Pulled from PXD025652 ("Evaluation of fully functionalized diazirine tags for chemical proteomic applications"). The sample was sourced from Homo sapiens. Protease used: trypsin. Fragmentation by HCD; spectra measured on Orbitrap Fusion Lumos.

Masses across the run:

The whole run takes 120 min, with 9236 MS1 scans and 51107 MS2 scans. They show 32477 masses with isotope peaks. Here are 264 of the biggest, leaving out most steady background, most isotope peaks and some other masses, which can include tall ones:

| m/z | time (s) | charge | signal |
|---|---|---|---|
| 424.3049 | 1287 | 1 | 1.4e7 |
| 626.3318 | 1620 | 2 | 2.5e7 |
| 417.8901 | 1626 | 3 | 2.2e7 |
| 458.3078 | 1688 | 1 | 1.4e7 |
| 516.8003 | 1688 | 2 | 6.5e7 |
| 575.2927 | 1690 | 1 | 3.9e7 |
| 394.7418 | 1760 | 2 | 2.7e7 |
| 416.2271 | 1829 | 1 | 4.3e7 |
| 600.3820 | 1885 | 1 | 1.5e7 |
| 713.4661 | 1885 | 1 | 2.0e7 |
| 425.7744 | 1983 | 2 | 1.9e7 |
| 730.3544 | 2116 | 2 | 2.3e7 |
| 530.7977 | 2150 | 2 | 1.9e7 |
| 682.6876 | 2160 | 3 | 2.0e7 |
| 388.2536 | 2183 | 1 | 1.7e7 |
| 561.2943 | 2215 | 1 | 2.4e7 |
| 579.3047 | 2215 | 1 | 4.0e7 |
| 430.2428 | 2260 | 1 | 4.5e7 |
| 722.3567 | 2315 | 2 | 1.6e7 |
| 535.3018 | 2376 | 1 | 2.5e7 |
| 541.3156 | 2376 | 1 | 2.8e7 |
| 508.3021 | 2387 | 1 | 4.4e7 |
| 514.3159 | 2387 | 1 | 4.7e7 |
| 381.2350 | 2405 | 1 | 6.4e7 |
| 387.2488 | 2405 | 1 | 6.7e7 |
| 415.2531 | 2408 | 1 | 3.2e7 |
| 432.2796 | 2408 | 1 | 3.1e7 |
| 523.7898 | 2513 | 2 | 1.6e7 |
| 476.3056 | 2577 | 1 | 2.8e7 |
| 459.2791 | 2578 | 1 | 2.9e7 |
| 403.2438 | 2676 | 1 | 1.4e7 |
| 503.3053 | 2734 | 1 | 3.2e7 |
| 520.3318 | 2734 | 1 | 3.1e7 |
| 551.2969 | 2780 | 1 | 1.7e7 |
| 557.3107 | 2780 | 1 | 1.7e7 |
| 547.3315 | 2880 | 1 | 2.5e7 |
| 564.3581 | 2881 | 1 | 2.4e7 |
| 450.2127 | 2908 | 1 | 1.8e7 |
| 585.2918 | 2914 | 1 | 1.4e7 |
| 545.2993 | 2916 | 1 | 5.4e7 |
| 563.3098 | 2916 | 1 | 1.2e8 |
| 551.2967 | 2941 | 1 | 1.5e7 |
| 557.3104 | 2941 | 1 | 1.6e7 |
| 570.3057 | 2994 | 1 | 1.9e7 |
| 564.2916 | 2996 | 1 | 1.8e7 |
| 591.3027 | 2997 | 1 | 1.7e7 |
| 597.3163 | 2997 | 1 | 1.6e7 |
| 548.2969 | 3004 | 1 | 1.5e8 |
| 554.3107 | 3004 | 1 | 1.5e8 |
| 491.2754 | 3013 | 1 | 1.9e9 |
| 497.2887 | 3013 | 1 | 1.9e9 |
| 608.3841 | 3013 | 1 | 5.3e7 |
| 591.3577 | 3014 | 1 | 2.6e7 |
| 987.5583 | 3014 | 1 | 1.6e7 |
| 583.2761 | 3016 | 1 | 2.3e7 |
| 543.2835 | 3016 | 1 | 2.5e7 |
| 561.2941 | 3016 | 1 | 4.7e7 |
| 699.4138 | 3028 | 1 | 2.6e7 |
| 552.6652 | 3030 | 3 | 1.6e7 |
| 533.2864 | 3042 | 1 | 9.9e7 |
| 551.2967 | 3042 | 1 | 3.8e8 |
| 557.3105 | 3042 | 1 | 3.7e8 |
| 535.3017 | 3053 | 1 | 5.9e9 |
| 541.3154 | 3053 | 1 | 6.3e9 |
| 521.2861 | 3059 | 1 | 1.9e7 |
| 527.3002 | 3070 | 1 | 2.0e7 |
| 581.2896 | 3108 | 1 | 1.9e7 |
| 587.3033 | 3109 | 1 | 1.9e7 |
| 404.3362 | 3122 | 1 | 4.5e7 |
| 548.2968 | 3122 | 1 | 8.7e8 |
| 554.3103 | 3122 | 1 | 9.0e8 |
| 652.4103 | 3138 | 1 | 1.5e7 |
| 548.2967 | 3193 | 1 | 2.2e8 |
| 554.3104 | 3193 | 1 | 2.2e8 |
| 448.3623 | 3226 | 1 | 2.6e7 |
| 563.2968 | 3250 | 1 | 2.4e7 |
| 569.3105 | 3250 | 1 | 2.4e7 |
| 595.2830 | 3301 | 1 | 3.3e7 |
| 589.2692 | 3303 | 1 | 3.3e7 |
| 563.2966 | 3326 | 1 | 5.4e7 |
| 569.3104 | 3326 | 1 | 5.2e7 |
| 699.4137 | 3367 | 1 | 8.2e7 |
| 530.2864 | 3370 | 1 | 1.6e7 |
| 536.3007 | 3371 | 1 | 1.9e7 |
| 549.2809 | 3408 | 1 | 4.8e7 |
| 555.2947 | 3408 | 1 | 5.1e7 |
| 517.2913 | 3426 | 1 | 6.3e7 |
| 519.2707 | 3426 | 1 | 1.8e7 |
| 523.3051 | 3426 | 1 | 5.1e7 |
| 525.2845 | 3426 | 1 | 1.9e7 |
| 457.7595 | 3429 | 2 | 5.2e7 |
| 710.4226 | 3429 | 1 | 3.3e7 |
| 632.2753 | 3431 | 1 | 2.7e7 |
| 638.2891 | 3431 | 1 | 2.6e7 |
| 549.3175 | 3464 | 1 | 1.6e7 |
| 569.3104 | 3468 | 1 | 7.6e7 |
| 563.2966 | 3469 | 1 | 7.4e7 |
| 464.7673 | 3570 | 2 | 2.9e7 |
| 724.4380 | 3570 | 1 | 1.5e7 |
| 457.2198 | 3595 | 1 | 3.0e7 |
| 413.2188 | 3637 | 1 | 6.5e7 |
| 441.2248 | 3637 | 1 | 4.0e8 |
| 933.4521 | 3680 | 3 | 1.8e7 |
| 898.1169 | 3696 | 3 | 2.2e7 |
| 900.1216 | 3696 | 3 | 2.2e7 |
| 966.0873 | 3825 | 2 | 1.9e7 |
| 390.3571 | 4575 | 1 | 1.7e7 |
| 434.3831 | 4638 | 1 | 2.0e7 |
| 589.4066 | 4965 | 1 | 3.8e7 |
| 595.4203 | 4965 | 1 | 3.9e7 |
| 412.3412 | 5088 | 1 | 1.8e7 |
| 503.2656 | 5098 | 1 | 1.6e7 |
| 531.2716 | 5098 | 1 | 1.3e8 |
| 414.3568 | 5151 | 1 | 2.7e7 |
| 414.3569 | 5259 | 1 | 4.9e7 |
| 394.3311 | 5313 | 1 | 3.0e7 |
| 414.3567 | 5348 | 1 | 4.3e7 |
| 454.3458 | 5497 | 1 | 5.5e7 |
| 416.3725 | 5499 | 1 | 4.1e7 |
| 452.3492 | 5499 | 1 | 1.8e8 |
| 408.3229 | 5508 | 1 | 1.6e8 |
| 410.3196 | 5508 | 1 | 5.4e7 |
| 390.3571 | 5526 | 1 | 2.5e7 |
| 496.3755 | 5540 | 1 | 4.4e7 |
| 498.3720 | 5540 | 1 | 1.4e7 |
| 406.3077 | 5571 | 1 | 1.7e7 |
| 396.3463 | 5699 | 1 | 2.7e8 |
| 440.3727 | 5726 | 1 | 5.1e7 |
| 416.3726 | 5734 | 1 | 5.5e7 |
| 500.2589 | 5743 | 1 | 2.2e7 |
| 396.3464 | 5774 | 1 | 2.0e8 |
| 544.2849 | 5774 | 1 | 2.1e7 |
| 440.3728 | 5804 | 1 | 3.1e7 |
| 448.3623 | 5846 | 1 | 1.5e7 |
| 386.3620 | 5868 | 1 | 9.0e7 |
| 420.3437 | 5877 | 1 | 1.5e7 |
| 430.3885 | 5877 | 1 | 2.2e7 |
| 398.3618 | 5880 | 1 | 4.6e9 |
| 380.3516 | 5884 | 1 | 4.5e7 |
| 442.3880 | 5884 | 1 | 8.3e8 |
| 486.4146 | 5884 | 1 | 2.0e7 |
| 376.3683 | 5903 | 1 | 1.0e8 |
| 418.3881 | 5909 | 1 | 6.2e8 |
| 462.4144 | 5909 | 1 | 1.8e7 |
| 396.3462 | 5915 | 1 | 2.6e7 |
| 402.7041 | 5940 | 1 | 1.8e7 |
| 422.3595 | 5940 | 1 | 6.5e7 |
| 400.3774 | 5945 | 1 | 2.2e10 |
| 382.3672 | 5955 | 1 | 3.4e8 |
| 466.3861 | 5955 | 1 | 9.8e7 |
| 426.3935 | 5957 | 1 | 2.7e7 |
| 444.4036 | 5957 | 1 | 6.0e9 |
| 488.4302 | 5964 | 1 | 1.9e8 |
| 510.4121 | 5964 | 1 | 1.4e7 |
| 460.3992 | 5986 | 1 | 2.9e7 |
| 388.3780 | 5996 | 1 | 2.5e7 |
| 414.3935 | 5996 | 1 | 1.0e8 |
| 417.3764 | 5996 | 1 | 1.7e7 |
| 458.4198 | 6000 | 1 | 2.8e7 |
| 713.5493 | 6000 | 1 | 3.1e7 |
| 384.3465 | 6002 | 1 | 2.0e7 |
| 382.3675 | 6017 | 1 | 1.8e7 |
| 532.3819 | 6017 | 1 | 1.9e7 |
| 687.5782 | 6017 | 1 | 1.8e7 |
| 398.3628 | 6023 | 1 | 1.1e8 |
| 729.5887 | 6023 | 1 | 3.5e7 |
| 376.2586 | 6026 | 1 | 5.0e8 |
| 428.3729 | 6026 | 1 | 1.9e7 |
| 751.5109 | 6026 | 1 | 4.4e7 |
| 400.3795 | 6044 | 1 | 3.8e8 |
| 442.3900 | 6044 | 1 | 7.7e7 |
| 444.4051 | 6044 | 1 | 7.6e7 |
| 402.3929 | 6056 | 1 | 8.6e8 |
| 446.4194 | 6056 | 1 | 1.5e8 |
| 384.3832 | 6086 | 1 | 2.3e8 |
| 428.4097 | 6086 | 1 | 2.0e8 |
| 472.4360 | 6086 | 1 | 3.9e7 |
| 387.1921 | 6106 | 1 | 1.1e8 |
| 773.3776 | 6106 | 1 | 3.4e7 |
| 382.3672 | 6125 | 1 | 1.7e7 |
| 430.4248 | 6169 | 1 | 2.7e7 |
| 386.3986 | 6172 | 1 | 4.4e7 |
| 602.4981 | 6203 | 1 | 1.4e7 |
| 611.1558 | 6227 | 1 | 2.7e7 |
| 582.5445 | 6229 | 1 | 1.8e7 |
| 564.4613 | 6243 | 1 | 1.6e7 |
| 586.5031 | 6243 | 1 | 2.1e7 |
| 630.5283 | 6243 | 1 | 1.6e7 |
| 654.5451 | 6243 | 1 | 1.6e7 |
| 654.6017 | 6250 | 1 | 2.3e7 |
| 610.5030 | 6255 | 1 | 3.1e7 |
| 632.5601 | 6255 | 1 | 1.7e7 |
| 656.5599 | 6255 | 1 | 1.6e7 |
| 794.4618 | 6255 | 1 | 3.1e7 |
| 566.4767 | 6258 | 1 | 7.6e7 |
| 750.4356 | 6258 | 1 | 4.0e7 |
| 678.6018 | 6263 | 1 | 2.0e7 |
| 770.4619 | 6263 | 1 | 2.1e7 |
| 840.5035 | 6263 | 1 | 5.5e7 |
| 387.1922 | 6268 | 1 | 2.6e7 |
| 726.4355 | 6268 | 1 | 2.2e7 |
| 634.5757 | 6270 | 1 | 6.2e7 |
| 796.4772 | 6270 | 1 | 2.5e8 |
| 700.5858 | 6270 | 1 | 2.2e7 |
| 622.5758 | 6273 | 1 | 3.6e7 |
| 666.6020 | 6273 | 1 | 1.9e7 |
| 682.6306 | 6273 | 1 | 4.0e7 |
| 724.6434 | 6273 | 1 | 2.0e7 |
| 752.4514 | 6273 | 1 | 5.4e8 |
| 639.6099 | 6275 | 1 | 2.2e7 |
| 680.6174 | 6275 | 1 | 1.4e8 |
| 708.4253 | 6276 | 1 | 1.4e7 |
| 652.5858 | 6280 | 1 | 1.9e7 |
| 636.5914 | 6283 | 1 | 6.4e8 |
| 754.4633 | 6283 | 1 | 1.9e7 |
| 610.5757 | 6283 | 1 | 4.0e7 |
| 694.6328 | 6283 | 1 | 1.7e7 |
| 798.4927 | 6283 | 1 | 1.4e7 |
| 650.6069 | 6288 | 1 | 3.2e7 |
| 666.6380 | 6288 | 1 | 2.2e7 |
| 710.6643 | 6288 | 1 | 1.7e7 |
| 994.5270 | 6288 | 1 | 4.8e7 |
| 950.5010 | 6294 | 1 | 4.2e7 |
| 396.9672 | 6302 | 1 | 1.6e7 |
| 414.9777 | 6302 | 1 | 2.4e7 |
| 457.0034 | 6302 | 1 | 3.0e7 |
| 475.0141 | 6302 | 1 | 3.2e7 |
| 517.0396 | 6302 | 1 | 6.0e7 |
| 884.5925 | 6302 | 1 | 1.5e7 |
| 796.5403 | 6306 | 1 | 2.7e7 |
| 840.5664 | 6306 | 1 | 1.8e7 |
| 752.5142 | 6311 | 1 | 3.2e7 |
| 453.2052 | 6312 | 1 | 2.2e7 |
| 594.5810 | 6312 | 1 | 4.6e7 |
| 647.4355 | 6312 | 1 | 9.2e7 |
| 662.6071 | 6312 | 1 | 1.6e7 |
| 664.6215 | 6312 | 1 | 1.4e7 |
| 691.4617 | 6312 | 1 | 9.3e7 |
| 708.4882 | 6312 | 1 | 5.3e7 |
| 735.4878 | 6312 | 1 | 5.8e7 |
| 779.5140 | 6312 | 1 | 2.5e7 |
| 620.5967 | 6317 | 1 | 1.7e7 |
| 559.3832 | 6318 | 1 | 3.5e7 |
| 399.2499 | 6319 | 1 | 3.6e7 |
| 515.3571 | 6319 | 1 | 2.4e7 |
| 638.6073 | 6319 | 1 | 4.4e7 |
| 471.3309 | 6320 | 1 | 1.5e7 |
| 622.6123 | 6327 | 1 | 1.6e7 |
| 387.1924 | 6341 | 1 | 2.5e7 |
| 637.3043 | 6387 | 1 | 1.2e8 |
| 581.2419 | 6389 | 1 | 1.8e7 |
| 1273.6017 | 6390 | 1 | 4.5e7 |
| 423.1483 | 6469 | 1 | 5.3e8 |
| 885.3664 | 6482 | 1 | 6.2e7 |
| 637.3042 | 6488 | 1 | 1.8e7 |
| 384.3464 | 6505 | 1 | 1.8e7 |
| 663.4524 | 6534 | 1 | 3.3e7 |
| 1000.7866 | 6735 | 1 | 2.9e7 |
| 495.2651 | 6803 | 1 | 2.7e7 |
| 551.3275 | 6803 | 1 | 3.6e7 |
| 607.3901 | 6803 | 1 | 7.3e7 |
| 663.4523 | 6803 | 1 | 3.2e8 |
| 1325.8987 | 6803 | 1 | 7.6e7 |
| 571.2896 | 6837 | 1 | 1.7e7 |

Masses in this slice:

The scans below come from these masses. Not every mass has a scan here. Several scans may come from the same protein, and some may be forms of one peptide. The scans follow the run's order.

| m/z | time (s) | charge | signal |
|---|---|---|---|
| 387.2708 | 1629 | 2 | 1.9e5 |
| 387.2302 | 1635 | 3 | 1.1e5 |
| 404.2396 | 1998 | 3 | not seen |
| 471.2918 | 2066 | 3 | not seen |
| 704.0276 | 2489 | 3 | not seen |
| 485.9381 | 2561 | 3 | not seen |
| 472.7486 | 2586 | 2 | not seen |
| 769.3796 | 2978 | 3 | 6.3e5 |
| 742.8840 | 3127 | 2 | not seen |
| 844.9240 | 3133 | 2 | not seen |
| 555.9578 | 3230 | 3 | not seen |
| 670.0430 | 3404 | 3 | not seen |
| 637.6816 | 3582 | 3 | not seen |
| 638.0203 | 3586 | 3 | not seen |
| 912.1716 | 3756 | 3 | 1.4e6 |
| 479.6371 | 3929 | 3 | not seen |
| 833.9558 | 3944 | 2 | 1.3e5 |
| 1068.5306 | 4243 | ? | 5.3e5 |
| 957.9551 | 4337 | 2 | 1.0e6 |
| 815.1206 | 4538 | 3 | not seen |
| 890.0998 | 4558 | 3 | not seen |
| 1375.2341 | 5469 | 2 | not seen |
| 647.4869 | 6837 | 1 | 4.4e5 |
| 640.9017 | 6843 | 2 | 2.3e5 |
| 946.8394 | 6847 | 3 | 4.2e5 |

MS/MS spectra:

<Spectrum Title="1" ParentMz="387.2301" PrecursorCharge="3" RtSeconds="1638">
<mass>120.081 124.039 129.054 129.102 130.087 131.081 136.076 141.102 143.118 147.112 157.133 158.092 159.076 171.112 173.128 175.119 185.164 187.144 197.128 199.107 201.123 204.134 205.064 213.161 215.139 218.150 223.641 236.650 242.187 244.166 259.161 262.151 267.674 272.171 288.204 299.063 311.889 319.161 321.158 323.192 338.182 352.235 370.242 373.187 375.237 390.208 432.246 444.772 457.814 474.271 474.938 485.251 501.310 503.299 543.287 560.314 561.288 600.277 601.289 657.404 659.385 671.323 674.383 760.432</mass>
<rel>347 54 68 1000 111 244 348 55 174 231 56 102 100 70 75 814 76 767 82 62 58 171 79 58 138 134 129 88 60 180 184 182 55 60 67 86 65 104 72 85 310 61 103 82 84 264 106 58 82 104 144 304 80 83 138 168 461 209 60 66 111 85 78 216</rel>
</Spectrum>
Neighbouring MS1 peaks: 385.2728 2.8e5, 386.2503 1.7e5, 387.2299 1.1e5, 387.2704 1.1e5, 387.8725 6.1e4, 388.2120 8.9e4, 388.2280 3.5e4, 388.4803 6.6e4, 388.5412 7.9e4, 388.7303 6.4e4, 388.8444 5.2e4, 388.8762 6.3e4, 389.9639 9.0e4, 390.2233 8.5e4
Suggested sequence: SAIKTVGLQSR, 0.99
From: Very-long-chain 3-oxoacyl-CoA reductase (HSD17B12, Q53GQ0)
Ion assignments:
131.081 → a2
158.092 → y1-17
159.076 → b2
175.119 → y1
244.166 → a3
262.151 → y2
373.187 → y3-17
390.208 → y3
444.772 → y8(2+)
501.310 → b5
503.299 → y4
543.287 → y5-17
560.314 → y5
657.404 → b7
659.385 → y6
760.432 → y7

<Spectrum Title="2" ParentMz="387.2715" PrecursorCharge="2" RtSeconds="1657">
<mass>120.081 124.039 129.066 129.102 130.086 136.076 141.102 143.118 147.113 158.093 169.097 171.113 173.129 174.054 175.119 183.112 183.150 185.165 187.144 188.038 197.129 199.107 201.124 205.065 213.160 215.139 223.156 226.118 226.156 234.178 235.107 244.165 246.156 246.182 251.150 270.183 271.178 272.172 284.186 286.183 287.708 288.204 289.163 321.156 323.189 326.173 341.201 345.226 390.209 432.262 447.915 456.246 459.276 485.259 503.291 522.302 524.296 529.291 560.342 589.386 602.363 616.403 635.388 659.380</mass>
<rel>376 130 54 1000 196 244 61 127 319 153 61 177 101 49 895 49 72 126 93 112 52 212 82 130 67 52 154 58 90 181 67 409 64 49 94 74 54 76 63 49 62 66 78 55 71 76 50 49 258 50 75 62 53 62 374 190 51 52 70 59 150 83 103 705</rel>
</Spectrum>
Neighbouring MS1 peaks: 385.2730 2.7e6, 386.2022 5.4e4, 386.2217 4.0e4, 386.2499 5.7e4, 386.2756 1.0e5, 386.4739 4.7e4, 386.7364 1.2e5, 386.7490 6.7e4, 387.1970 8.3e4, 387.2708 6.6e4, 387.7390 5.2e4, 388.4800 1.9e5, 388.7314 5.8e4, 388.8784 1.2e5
Suggested sequence: no peptide assigned

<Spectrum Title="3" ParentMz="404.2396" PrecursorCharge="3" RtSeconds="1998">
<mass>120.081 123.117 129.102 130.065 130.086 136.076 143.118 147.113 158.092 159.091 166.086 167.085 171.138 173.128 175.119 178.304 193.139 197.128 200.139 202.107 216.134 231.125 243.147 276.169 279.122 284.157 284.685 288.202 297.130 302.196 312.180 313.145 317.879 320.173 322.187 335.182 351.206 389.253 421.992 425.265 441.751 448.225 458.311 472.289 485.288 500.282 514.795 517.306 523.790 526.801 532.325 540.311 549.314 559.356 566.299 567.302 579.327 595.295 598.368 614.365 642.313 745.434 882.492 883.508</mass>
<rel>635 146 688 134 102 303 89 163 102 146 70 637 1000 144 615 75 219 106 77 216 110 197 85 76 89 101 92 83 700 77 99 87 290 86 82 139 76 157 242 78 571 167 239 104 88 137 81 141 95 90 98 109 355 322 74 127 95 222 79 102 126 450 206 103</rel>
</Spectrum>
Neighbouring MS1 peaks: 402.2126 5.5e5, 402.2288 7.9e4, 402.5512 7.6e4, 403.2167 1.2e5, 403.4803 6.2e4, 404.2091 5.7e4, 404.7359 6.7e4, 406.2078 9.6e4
Suggested sequence: ISKHWTGILR, 0.99
From: Phospholipid scramblase 1 (PLSCR1, O15162)
Ion assignments:
158.092 → y1-17
159.091 → imm(W)
173.128 → a2
175.119 → y1
288.202 → y2
441.751 → y7(2+)
458.311 → y4
540.311 → y9-18(2+)
549.314 → y9(2+)
559.356 → y5
745.434 → y6
882.492 → y7

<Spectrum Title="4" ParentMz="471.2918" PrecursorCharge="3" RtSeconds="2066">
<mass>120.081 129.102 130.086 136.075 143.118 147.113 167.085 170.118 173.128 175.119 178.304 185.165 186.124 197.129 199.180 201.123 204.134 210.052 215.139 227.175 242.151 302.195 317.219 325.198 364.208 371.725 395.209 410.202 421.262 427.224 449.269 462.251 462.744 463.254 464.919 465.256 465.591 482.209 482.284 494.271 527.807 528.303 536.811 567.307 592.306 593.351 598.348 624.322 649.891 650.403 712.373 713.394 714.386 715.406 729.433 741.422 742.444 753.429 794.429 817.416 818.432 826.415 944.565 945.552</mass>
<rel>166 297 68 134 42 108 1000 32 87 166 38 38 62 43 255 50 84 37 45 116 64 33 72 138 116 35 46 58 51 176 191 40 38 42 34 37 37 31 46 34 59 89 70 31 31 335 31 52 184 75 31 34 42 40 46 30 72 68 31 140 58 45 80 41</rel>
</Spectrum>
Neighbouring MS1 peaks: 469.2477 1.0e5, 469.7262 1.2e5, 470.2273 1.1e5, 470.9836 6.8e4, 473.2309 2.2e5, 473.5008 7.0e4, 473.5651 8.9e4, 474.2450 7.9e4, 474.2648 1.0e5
Suggested sequence: ILLQSKNAGAVIGK, 0.99
From: Heterogeneous nuclear ribonucleoprotein K (HNRNPK, P61978)
Ion assignments:
129.102 → y1-18
130.086 → y1-17
147.113 → y1
186.124 → y2-18
199.180 → a2
204.134 → y2
227.175 → b2
317.219 → y3
527.807 → y11-18(2+)
528.303 → y11-17(2+)
536.811 → y11(2+)
593.351 → y12(2+)
598.348 → y7-17
649.891 → y13(2+)
729.433 → y8
944.565 → y10

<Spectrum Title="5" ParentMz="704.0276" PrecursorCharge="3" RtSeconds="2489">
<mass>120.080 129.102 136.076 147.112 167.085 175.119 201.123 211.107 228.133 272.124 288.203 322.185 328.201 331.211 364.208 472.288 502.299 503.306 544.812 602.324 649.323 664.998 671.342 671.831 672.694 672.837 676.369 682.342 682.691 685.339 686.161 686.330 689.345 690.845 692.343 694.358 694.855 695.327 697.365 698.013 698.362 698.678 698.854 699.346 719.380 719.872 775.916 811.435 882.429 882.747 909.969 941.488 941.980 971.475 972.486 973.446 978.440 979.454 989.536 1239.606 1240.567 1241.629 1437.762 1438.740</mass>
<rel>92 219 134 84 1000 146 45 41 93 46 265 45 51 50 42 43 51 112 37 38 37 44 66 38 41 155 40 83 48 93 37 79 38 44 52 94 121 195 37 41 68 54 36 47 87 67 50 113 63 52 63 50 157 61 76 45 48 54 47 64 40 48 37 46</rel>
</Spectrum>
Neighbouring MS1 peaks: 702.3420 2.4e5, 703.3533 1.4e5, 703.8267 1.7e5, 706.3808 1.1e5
Suggested sequence: VQNM(ox)ALYADVGGKQFPVTR, 0.99
From: Translocon-associated protein subunit delta (SSR4, P51571)
Ion assignments:
120.080 → imm(F)
136.076 → imm(Y)
175.119 → y1
211.107 → b2-17
228.133 → b2
272.124 → int DVG
472.288 → y4
544.812 → y10(2+)
602.324 → y11(2+)
682.342 → b13(2+)
682.691 → precursor-64(3+)
698.013 → precursor-18(3+)
698.362 → precursor-17(3+)
719.380 → y13(2+)
775.916 → y14(2+)
811.435 → y15(2+)
941.980 → y17(2+)
989.536 → y9
1437.762 → y13

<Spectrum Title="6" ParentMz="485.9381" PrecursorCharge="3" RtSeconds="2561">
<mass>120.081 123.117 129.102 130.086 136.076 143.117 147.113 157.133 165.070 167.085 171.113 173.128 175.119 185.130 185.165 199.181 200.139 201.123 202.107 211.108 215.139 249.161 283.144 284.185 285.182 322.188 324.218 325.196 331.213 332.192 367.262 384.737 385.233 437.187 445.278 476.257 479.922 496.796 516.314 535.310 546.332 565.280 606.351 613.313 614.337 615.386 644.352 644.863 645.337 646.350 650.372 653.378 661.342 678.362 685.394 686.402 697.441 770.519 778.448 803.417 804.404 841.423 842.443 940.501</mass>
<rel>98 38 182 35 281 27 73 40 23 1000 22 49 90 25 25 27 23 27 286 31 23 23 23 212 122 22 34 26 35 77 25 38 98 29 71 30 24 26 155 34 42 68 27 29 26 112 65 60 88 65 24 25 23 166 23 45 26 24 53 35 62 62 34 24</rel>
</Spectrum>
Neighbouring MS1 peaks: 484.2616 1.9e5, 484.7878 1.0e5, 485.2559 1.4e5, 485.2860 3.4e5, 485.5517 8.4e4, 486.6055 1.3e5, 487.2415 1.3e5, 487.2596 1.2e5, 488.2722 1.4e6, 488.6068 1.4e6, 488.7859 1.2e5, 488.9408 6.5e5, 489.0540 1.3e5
Suggested sequence: KLYC(cam)IYVAIGQK, 0.99
From: ATP synthase F(1) complex subunit alpha, mitochondrial (ATP5F1A, P25705)
Ion assignments:
129.102 → y1-18
130.086 → y1-17
136.076 → imm(Y)
147.113 → y1
283.144 → b4(2+)
332.192 → y3
437.187 → int LYC(cam)
445.278 → y4
516.314 → y5
565.280 → b4
615.386 → y6
646.350 → b11-18(2+)
650.372 → a5
661.342 → b5-17
678.362 → b5
778.448 → y7
841.423 → b6
940.501 → b7

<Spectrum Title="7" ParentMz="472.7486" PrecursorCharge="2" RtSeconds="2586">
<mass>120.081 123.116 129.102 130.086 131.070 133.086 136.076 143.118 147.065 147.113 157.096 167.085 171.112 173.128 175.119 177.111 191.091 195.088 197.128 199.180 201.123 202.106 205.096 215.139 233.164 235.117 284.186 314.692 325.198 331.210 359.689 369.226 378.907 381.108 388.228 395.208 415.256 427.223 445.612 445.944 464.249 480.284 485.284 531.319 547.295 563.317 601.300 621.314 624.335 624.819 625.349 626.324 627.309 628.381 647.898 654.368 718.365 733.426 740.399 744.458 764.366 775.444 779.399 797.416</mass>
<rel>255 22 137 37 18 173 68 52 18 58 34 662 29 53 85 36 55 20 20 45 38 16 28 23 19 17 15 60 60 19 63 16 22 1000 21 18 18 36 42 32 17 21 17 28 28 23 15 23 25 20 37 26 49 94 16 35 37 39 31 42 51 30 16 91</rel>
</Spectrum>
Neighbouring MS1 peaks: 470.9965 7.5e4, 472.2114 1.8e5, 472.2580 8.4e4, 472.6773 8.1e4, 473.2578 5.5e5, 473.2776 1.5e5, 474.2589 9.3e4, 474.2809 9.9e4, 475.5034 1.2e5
Suggested sequence: FGIM(ox)GLYK, 0.99
From: Peroxisomal membrane protein PMP34 (SLC25A17, O43808)
Ion assignments:
120.081 → imm(F)
129.102 → y1-18
130.086 → y1-17
136.076 → imm(Y)
147.113 → y1
205.096 → b2
480.284 → y4
563.317 → y5-64
627.309 → y5
733.426 → y7-64
740.399 → y6
797.416 → y7

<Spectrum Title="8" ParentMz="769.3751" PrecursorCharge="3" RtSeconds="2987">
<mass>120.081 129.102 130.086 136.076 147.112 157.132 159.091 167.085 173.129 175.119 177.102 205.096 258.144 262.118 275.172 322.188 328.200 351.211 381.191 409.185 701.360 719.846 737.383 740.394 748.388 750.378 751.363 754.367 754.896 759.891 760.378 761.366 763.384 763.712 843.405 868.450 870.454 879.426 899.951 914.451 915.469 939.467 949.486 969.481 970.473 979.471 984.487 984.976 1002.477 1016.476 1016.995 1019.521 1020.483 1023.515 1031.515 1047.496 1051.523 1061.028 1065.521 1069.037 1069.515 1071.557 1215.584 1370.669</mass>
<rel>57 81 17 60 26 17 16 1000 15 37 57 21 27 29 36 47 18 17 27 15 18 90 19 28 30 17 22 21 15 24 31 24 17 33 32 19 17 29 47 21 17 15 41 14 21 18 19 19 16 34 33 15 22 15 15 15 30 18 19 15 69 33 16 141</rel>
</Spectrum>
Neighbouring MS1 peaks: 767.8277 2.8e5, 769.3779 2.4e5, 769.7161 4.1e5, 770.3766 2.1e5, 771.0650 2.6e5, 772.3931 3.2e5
Suggested sequence: GFGFVLFKESESVDKVM(ox)DQK, 0.90
From: Heterogeneous nuclear ribonucleoprotein D0 (HNRNPD, Q14103)
Ion assignments:
120.081 → imm(F)
129.102 → y1-18
130.086 → y1-17
147.112 → y1
177.102 → a2
205.096 → b2
258.144 → y2-17
262.118 → b3
275.172 → y2
381.191 → a4
409.185 → b4
750.378 → y19(3+)
761.366 → y13-17(2+)
763.384 → precursor-18(3+)
763.712 → precursor-17(3+)
843.405 → y14(2+)
879.426 → y7
899.951 → y15(2+)
949.486 → y16(2+)
1016.476 → b18(2+)
1019.521 → y18-64(2+)
1047.496 → y9-18
1051.523 → y18(2+)
1065.521 → y9

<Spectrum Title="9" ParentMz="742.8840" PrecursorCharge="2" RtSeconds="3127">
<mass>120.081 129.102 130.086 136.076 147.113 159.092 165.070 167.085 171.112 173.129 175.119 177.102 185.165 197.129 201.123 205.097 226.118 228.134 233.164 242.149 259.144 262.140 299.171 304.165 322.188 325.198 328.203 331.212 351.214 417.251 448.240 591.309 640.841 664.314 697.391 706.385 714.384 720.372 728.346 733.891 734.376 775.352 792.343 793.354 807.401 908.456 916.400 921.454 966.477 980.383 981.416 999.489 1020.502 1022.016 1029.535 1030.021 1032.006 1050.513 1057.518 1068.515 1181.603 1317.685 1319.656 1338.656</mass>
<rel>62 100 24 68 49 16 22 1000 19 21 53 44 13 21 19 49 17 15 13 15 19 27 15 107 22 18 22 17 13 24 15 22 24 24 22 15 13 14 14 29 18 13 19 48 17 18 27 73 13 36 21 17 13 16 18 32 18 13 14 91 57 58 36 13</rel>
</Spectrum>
Against scan 8, this peptide measures about 821.35 Da lighter. Shared peaks include that scan's b2 and y1. Moved by the same mass, divided by the ion's charge: scan 8's y18(2+) to 640.841 (y11(2+) here).
Suggested sequence: GFVLFKESESVDK, 0.99
From: Heterogeneous nuclear ribonucleoprotein D0 (HNRNPD, Q14103)
Ion assignments:
120.081 → imm(F)
129.102 → y1-18
130.086 → y1-17
147.113 → y1
177.102 → a2
205.097 → b2
262.140 → y2
304.165 → b3
417.251 → b4
448.240 → y4
591.309 → y10(2+)
640.841 → y11(2+)
664.314 → y6
734.376 → precursor-17(2+)
775.352 → y7-18
793.354 → y7
921.454 → y8
1020.502 → b9-17
1050.513 → y9-18
1068.515 → y9
1181.603 → y10
1338.656 → b12

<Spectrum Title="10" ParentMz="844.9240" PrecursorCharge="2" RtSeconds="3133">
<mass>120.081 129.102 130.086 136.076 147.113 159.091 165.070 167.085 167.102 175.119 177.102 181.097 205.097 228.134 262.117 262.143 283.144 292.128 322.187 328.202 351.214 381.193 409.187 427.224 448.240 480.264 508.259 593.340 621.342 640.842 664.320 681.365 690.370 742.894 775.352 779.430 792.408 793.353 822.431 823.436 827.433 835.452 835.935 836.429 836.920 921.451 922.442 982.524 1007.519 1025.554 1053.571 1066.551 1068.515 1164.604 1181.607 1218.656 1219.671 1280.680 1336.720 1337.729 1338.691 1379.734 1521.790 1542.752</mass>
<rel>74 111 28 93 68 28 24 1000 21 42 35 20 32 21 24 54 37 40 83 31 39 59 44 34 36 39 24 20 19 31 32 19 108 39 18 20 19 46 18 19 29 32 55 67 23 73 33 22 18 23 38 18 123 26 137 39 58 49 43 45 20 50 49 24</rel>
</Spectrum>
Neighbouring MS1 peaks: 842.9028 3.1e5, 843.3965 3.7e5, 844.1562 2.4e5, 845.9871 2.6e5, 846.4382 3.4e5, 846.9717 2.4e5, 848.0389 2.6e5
Against scan 9, this peptide measures about 204.08 Da heavier. Shared peaks include that scan's y2, y4, y6, y7, y8, y9, y10 and y11(2+). Shifted by that mass: that scan's b4 to 621.342 (b6 here), b12 to 1542.752 (b14 here).
Suggested sequence: GFGFVLFKESESVDK, 0.90
From: Heterogeneous nuclear ribonucleoprotein D0 (HNRNPD, Q14103)
Ion assignments:
120.081 → imm(F)
129.102 → y1-18
130.086 → y1-17
147.113 → y1
177.102 → a2
205.097 → b2
262.117 → b3
262.143 → y2
381.193 → a4
409.187 → b4
448.240 → y4
480.264 → a5
508.259 → b5
621.342 → b6
640.842 → y11(2+)
664.320 → y6
742.894 → y13(2+)
775.352 → y7-18
793.353 → y7
835.935 → precursor-18(2+)
836.429 → precursor-17(2+)
921.451 → y8
1007.519 → b9-18
1025.554 → b9
1068.515 → y9
1181.607 → y10
1280.680 → y11
1542.752 → b14

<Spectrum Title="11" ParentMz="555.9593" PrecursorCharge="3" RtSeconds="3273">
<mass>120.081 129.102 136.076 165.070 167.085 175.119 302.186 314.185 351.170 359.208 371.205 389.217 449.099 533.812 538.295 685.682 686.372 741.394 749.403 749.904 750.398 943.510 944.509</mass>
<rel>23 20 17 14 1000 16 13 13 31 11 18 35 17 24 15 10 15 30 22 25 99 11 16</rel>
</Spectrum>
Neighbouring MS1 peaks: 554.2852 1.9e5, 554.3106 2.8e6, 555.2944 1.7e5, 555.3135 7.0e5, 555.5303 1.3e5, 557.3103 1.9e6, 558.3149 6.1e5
Suggested sequence: IAGFDERVTVMASLR via the M+1 peak, 0.40
From: DNA-dependent protein kinase catalytic subunit (PRKDC, P78527), if the peptide is right
Ion assignments:
120.081 → imm(F)
175.119 → y1
371.205 → b4-18
389.217 → b4

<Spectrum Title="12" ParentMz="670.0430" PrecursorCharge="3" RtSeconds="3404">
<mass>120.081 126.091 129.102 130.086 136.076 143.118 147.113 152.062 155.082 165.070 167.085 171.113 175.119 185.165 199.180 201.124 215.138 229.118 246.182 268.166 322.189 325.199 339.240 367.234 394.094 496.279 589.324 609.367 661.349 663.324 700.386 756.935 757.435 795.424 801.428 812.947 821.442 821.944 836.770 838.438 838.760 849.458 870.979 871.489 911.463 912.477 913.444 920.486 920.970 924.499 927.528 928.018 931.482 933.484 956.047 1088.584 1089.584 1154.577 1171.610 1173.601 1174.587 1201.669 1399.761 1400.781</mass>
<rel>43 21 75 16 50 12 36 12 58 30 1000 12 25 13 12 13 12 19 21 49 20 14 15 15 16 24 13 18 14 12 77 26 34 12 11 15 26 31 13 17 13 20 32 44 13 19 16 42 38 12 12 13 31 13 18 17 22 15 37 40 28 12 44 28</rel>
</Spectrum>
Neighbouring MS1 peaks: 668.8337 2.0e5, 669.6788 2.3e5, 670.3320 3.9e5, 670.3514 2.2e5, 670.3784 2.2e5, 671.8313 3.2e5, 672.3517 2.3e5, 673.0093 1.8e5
Suggested sequence: PGIVELPTLEELKVDEVK, 0.99
From: NADH dehydrogenase [ubiquinone] 1 alpha subcomplex subunit 8 (NDUFA8, P51970)
Ion assignments:
129.102 → y1-18
130.086 → y1-17
147.113 → y1
155.082 → b2
246.182 → y2
268.166 → b3
339.240 → a4
367.234 → b4
496.279 → b5
589.324 → y5
609.367 → b6
700.386 → y12(2+)
756.935 → y13(2+)
757.435 → y13(2+) 13C
812.947 → y14-17(2+)
821.442 → y14(2+)
821.944 → y14(2+) 13C
870.979 → y15(2+)
927.528 → y16(2+)
956.047 → y17(2+)
1088.584 → y9
1089.584 → y9 13C
1201.669 → y10
1399.761 → y12

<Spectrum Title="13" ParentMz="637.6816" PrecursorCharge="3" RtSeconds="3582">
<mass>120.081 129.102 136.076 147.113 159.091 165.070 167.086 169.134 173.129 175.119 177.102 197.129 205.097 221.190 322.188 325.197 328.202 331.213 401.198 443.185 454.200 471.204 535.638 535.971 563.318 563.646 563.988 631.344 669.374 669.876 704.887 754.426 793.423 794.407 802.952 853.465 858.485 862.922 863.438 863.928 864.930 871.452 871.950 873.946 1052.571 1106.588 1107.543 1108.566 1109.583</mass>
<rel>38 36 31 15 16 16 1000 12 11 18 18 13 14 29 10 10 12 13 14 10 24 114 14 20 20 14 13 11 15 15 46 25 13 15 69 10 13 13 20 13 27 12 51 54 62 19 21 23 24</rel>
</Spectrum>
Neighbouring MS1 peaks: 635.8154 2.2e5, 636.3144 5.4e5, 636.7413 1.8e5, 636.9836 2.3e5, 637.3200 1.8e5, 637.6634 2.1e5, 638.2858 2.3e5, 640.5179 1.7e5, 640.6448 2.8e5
Suggested sequence: GFTPVAFAMLGVTTVRSR via the M+1 peak, 0.90
From: Rhomboid domain-containing protein 2 (RHBDD2, Q6NTF9)
Ion assignments:
120.081 → imm(F)
175.119 → y1
177.102 → a2
205.097 → b2
535.638 → y15(3+)
535.971 → y15(3+) 13C
631.344 → precursor-18(3+)
669.374 → y12(2+)
669.876 → y12(2+) 13C
704.887 → y13(2+)
754.426 → y14(2+)
802.952 → y15(2+)
853.465 → y16(2+)
858.485 → y8-17

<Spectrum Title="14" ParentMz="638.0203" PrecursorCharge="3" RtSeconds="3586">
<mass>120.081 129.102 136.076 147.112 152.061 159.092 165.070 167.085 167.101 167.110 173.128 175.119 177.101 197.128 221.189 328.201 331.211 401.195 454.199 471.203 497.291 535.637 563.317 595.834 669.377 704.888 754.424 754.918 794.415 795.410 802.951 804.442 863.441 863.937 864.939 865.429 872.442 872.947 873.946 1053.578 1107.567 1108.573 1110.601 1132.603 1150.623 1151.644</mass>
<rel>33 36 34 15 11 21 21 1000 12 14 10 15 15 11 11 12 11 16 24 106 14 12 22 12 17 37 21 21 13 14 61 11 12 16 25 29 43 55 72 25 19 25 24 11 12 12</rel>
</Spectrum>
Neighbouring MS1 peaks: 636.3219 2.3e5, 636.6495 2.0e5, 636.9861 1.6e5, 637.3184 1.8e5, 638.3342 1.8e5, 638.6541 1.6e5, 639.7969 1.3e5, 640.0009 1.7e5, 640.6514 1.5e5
Suggested sequence: GFTPVAFAMLGVTTVRSR via the M+2 peak, 0.90
From: Rhomboid domain-containing protein 2 (RHBDD2, Q6NTF9)
Ion assignments:
120.081 → imm(F)
175.119 → y1
177.101 → a2
535.637 → y15(3+)
595.834 → y11(2+)
669.377 → y12(2+)
704.888 → y13(2+)
754.424 → y14(2+)
802.951 → y15(2+)

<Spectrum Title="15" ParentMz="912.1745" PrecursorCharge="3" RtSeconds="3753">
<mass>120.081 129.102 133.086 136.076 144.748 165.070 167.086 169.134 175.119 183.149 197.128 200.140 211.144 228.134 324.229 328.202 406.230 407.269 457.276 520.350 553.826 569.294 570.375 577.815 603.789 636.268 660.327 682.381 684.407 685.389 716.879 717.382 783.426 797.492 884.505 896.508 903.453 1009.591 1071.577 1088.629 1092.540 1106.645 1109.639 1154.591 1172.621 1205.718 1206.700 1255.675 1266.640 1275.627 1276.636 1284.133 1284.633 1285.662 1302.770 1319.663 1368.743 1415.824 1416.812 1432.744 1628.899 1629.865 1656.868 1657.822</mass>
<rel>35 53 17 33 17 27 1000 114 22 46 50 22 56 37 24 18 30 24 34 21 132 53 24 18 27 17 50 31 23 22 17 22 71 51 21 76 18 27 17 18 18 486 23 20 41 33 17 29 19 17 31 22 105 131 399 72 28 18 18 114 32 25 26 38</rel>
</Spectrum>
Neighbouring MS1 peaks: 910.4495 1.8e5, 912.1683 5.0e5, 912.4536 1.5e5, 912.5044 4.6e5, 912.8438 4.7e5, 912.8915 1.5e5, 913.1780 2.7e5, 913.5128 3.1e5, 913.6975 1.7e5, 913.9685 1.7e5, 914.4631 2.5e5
Suggested sequence: SKGAILNISSGSGM(ox)LPVPLLTIYSATK, 0.99
From: Very-long-chain 3-oxoacyl-CoA reductase (HSD17B12, Q53GQ0)
Ion assignments:
129.102 → y1-18
136.076 → imm(Y)
169.134 → int PV-28
183.149 → int LP-28
197.128 → int PV
200.140 → int LN-28
211.144 → int LP
228.134 → int LN
324.229 → int PLL
406.230 → y4
407.269 → int LPVP
457.276 → b5
520.350 → int PVPLL
553.826 → y10(2+)
569.294 → y5
577.815 → b13-18(2+)
660.327 → b14(2+)
682.381 → y6
684.407 → b7
716.879 → b15(2+)
717.382 → b15(2+) 13C
783.426 → y7
797.492 → b8
884.505 → b9
896.508 → y8
1009.591 → y9
1088.629 → y10-18
1106.645 → y10
1172.621 → b13
1205.718 → y11
1302.770 → y12
1319.663 → b14
1368.743 → b15-64
1432.744 → b15

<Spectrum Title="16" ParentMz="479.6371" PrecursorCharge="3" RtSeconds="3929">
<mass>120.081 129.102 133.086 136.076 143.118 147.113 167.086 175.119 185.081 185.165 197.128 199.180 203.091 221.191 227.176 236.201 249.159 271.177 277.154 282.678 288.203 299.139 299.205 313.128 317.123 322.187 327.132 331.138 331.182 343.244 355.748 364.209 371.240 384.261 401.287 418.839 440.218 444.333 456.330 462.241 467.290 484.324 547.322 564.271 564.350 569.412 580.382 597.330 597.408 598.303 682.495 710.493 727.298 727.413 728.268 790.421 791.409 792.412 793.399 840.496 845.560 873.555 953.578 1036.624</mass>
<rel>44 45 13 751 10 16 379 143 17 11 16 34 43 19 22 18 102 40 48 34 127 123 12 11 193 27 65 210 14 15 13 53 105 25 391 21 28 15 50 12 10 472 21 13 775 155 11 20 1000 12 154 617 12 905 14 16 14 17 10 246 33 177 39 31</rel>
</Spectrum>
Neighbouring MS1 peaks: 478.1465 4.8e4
Suggested sequence: RTILLLYYLLR, 0.99
From: Peroxisomal membrane protein PEX16 (PEX16, Q9Y5Y5)
Ion assignments:
136.076 → imm(Y)
175.119 → y1
199.180 → int IL-28
227.176 → int IL
249.159 → int LY-28
271.177 → y2-17
277.154 → int LY
282.678 → y4(2+)
288.203 → y2
299.139 → int YY-28
299.205 → b5(2+)
327.132 → int YY
343.244 → a3
355.748 → b6(2+)
364.209 → y5(2+)
371.240 → b3
384.261 → y3-17
401.287 → y3
440.218 → int LYY
456.330 → a4
484.324 → b4
547.322 → y4-17
564.350 → y4
569.412 → a5
580.382 → b5-17
597.408 → b5
682.495 → a6
710.493 → b6
727.413 → y5
840.496 → y6
845.560 → a7
873.555 → b7
953.578 → y7
1036.624 → b8

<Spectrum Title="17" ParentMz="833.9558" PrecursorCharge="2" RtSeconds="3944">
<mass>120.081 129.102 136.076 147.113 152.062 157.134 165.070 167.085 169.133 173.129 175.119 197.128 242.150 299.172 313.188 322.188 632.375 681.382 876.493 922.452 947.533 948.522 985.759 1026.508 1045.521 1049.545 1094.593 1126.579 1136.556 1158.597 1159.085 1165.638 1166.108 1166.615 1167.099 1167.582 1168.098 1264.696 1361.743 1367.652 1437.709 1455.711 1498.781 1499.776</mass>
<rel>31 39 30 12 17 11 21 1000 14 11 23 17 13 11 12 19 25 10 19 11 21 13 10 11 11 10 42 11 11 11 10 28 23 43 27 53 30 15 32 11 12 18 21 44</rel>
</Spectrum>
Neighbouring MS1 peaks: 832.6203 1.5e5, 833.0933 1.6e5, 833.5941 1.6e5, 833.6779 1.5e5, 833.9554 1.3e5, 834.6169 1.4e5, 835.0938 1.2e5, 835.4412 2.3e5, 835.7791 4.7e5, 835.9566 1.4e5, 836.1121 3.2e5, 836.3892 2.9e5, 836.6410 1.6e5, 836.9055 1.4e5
Suggested sequence: GFTPVAFAMLGVTTVR, 0.90
From: Rhomboid domain-containing protein 2 (RHBDD2, Q6NTF9)
Ion assignments:
120.081 → imm(F)
175.119 → y1
632.375 → y6
681.382 → y13(2+)
876.493 → y8
922.452 → b9
947.533 → y9
1094.593 → y10
1165.638 → y11
1264.696 → y12
1361.743 → y13

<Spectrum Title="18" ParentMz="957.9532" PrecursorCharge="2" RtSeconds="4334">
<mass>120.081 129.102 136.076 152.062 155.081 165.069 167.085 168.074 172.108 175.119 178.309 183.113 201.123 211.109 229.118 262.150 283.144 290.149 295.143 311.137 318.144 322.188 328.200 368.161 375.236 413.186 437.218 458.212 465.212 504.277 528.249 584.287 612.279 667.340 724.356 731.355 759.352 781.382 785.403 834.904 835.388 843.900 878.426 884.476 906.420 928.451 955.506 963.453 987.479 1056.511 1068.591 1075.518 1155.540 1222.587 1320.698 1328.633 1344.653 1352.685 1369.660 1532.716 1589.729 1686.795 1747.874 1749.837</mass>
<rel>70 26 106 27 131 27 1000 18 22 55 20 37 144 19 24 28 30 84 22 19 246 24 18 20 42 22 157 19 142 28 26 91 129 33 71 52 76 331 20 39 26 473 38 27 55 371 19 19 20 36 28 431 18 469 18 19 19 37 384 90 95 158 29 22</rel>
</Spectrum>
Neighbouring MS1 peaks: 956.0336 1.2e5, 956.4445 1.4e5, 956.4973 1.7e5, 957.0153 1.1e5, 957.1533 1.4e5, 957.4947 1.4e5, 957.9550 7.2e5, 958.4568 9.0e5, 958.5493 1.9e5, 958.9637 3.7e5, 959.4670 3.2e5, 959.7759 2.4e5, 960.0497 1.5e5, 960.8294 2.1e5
Suggested sequence: EVPGYFFFFGGYELSR, 0.99
From: Mitochondrial ornithine transporter 1 (SLC25A15, Q9Y619) (or a close relative)
Ion assignments:
120.081 → imm(F)
136.076 → imm(Y)
155.081 → int PG
175.119 → y1
201.123 → a2
211.109 → b2-18
229.118 → b2
262.150 → y2
283.144 → int YF-28
295.143 → int FF
311.137 → int YF
318.144 → int PGY
368.161 → int GYF
375.236 → y3
465.212 → int PGYF
504.277 → y4
528.249 → b5-18
612.279 → int PGYFF
667.340 → y5
724.356 → y6
759.352 → int PGYFFF
781.382 → y7
834.904 → y14-18(2+)
835.388 → y14-17(2+)
843.900 → y14(2+)
928.451 → y8
1075.518 → y9
1222.587 → y10
1369.660 → y11
1532.716 → y12
1589.729 → y13
1686.795 → y14

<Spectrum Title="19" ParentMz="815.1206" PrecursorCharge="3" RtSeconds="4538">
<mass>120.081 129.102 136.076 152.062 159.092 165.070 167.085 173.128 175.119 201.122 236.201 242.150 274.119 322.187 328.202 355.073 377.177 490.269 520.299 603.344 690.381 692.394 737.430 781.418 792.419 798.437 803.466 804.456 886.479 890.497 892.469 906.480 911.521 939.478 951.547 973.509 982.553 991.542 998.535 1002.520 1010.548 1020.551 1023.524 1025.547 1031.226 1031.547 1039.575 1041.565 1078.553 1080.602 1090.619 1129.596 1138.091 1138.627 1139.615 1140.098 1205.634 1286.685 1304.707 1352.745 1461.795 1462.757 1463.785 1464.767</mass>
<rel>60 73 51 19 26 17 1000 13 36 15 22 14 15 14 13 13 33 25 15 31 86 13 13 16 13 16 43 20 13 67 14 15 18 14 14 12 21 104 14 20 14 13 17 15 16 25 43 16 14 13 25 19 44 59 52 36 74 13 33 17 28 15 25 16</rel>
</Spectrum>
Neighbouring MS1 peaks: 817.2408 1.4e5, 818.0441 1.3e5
Suggested sequence: SWKPWLLAGVVDVTSLSLLSDR via the M+1 peak, 0.99
From: Peroxisomal membrane protein PEX16 (PEX16, Q9Y5Y5)
Ion assignments:
159.092 → imm(W)
175.119 → y1
242.150 → int LAG
274.119 → b2
377.177 → y3
490.269 → y4
520.299 → b9(2+)
603.344 → y5
690.381 → y6
781.418 → b6-17
798.437 → b6
803.466 → y7
890.497 → y8
911.521 → b7
982.553 → b8
991.542 → y9
1039.575 → b9
1090.619 → y10
1138.627 → b10
1205.634 → y11
1286.685 → y12-18
1304.707 → y12
1352.745 → b12

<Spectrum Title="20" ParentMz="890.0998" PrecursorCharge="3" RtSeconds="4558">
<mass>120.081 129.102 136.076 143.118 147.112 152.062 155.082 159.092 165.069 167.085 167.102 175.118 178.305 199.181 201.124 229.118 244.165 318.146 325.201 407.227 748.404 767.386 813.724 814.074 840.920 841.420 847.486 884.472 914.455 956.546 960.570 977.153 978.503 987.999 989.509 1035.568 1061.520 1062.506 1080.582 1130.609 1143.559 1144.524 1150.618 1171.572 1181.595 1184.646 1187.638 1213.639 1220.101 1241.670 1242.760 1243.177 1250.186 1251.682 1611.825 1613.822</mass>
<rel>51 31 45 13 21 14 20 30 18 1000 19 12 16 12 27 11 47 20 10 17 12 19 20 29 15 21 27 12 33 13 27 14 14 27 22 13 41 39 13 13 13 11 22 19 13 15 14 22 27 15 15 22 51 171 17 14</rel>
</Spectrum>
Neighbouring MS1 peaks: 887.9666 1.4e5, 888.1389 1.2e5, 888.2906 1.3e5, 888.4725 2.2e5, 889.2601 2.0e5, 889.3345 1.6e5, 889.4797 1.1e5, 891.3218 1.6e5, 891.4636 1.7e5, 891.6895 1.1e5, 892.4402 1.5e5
Suggested sequence: EVPGYFFFFGGYELSRSFFASGR via the M+1 peak, 0.90
From: Mitochondrial ornithine transporter 1 (SLC25A15, Q9Y619) (or a close relative)
Ion assignments:
120.081 → imm(F)
136.076 → imm(Y)
175.118 → y1
201.124 → a2
229.118 → b2
767.386 → y14(2+)
840.920 → y15(2+)
841.420 → y15(2+) 13C
914.455 → y16(2+)
987.999 → y17(2+)
1061.520 → y18(2+)
1171.572 → y20(2+)
1220.101 → y21(2+)

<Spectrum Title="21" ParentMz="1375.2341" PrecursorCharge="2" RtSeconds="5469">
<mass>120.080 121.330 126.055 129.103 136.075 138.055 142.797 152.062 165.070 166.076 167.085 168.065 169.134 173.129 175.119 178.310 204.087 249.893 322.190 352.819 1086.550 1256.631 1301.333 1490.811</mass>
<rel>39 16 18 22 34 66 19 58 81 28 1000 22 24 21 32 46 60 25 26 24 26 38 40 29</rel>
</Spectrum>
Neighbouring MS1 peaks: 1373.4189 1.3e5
Suggested sequence: not identified

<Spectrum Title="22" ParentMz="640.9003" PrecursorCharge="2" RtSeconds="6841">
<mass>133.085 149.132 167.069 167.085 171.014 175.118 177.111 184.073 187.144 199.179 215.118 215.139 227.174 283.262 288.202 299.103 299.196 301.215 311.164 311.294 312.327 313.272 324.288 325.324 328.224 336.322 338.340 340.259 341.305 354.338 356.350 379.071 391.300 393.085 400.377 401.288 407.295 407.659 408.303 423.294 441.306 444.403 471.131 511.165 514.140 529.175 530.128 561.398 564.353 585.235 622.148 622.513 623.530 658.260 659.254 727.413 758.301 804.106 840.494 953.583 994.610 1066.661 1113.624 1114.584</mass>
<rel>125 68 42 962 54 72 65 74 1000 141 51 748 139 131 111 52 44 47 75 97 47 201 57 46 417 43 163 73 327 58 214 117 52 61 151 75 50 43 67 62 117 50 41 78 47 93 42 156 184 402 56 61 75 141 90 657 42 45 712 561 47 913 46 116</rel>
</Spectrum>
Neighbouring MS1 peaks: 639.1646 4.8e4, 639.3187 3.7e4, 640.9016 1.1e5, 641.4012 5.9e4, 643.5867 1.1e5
Compared with scan 16, this peptide measures about 156.10 Da lighter. Recurring here: scan 16's y1, y2, y3, y4, y5, y6 and y7. Moved by the same mass: scan 16's b3 to 215.139 (b2 here), b4 to 328.224 (b3 here), b5 to 441.306 (b4 here).
Suggested sequence: TILLLYYLLR, 0.99
From: Peroxisomal membrane protein PEX16 (PEX16, Q9Y5Y5)
Ion assignments:
175.118 → y1
187.144 → a2
199.179 → int IL-28
215.139 → b2
227.174 → int IL
288.202 → y2
328.224 → b3
340.259 → int ILL
401.288 → y3
423.294 → b4-18
441.306 → b4
564.353 → y4
727.413 → y5
840.494 → y6
953.583 → y7
1066.661 → y8

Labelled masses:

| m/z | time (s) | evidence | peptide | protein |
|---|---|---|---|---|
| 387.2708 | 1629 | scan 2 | unlabelled | - |
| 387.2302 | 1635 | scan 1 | SAIKTVGLQSR | HSD17B12 |
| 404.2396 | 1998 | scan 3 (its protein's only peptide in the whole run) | ISKHWTGILR | PLSCR1 (rests on one peptide) |
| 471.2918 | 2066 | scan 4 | ILLQSKNAGAVIGK | HNRNPK |
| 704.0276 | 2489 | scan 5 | VQNM(ox)ALYADVGGKQFPVTR | SSR4 |
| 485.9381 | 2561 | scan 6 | KLYC(cam)IYVAIGQK | ATP5F1A |
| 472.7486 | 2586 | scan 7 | FGIM(ox)GLYK | SLC25A17 |
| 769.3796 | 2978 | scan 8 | GFGFVLFKESESVDKVM(ox)DQK | HNRNPD |
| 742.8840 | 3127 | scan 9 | GFVLFKESESVDK | HNRNPD |
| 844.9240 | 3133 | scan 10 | GFGFVLFKESESVDK | HNRNPD |
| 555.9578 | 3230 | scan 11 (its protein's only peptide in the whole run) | IAGFDERVTVMASLR via the M+1 peak (only a guess) | PRKDC, if the peptide is right (rests on one peptide) |
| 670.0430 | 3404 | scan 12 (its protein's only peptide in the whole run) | PGIVELPTLEELKVDEVK | NDUFA8 (rests on one peptide) |
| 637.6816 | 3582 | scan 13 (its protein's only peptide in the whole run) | GFTPVAFAMLGVTTVRSR via the M+1 peak | RHBDD2 (rests on one peptide) |
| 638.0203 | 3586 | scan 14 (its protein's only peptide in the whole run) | GFTPVAFAMLGVTTVRSR via the M+2 peak | RHBDD2 (rests on one peptide) |
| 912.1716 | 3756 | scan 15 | SKGAILNISSGSGM(ox)LPVPLLTIYSATK | HSD17B12 |
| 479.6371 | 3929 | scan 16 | RTILLLYYLLR | PEX16 |
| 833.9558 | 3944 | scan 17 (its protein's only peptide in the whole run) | GFTPVAFAMLGVTTVR | RHBDD2 (rests on one peptide) |
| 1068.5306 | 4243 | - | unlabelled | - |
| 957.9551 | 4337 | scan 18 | EVPGYFFFFGGYELSR | SLC25A15 (or a close relative) |
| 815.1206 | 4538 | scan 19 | SWKPWLLAGVVDVTSLSLLSDR via the M+1 peak | PEX16 |
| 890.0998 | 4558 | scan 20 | EVPGYFFFFGGYELSRSFFASGR via the M+1 peak | SLC25A15 (or a close relative) |
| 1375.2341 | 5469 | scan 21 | unlabelled | - |
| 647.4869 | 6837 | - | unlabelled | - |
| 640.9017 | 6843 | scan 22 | TILLLYYLLR | PEX16 |
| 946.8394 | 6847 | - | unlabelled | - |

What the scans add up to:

- Scans 1 and 15: 2 peptides of Very-long-chain 3-oxoacyl-CoA reductase (HSD17B12, Q53GQ0). These scans cover residues 180-206 and 258-268 of its 312 residues.
- Scans 8, 9 and 10: 3 peptides of Heterogeneous nuclear ribonucleoprotein D0 (HNRNPD, Q14103). These scans cover residues 139-158 of its 355 residues.
- Scans 13, 14 and 17: 2 peptides of Rhomboid domain-containing protein 2 (RHBDD2, Q6NTF9). These scans cover residues 134-151 of its 364 residues.
- Scans 16, 19 and 22: 3 peptides of Peroxisomal membrane protein PEX16 (PEX16, Q9Y5Y5). These scans cover residues 242-263 and 277-287 of its 336 residues.
- Scans 18 and 20: 2 peptides of Mitochondrial ornithine transporter 1 (SLC25A15, Q9Y619). These scans cover residues 180-202 of its 301 residues. Each could also come from a close relative.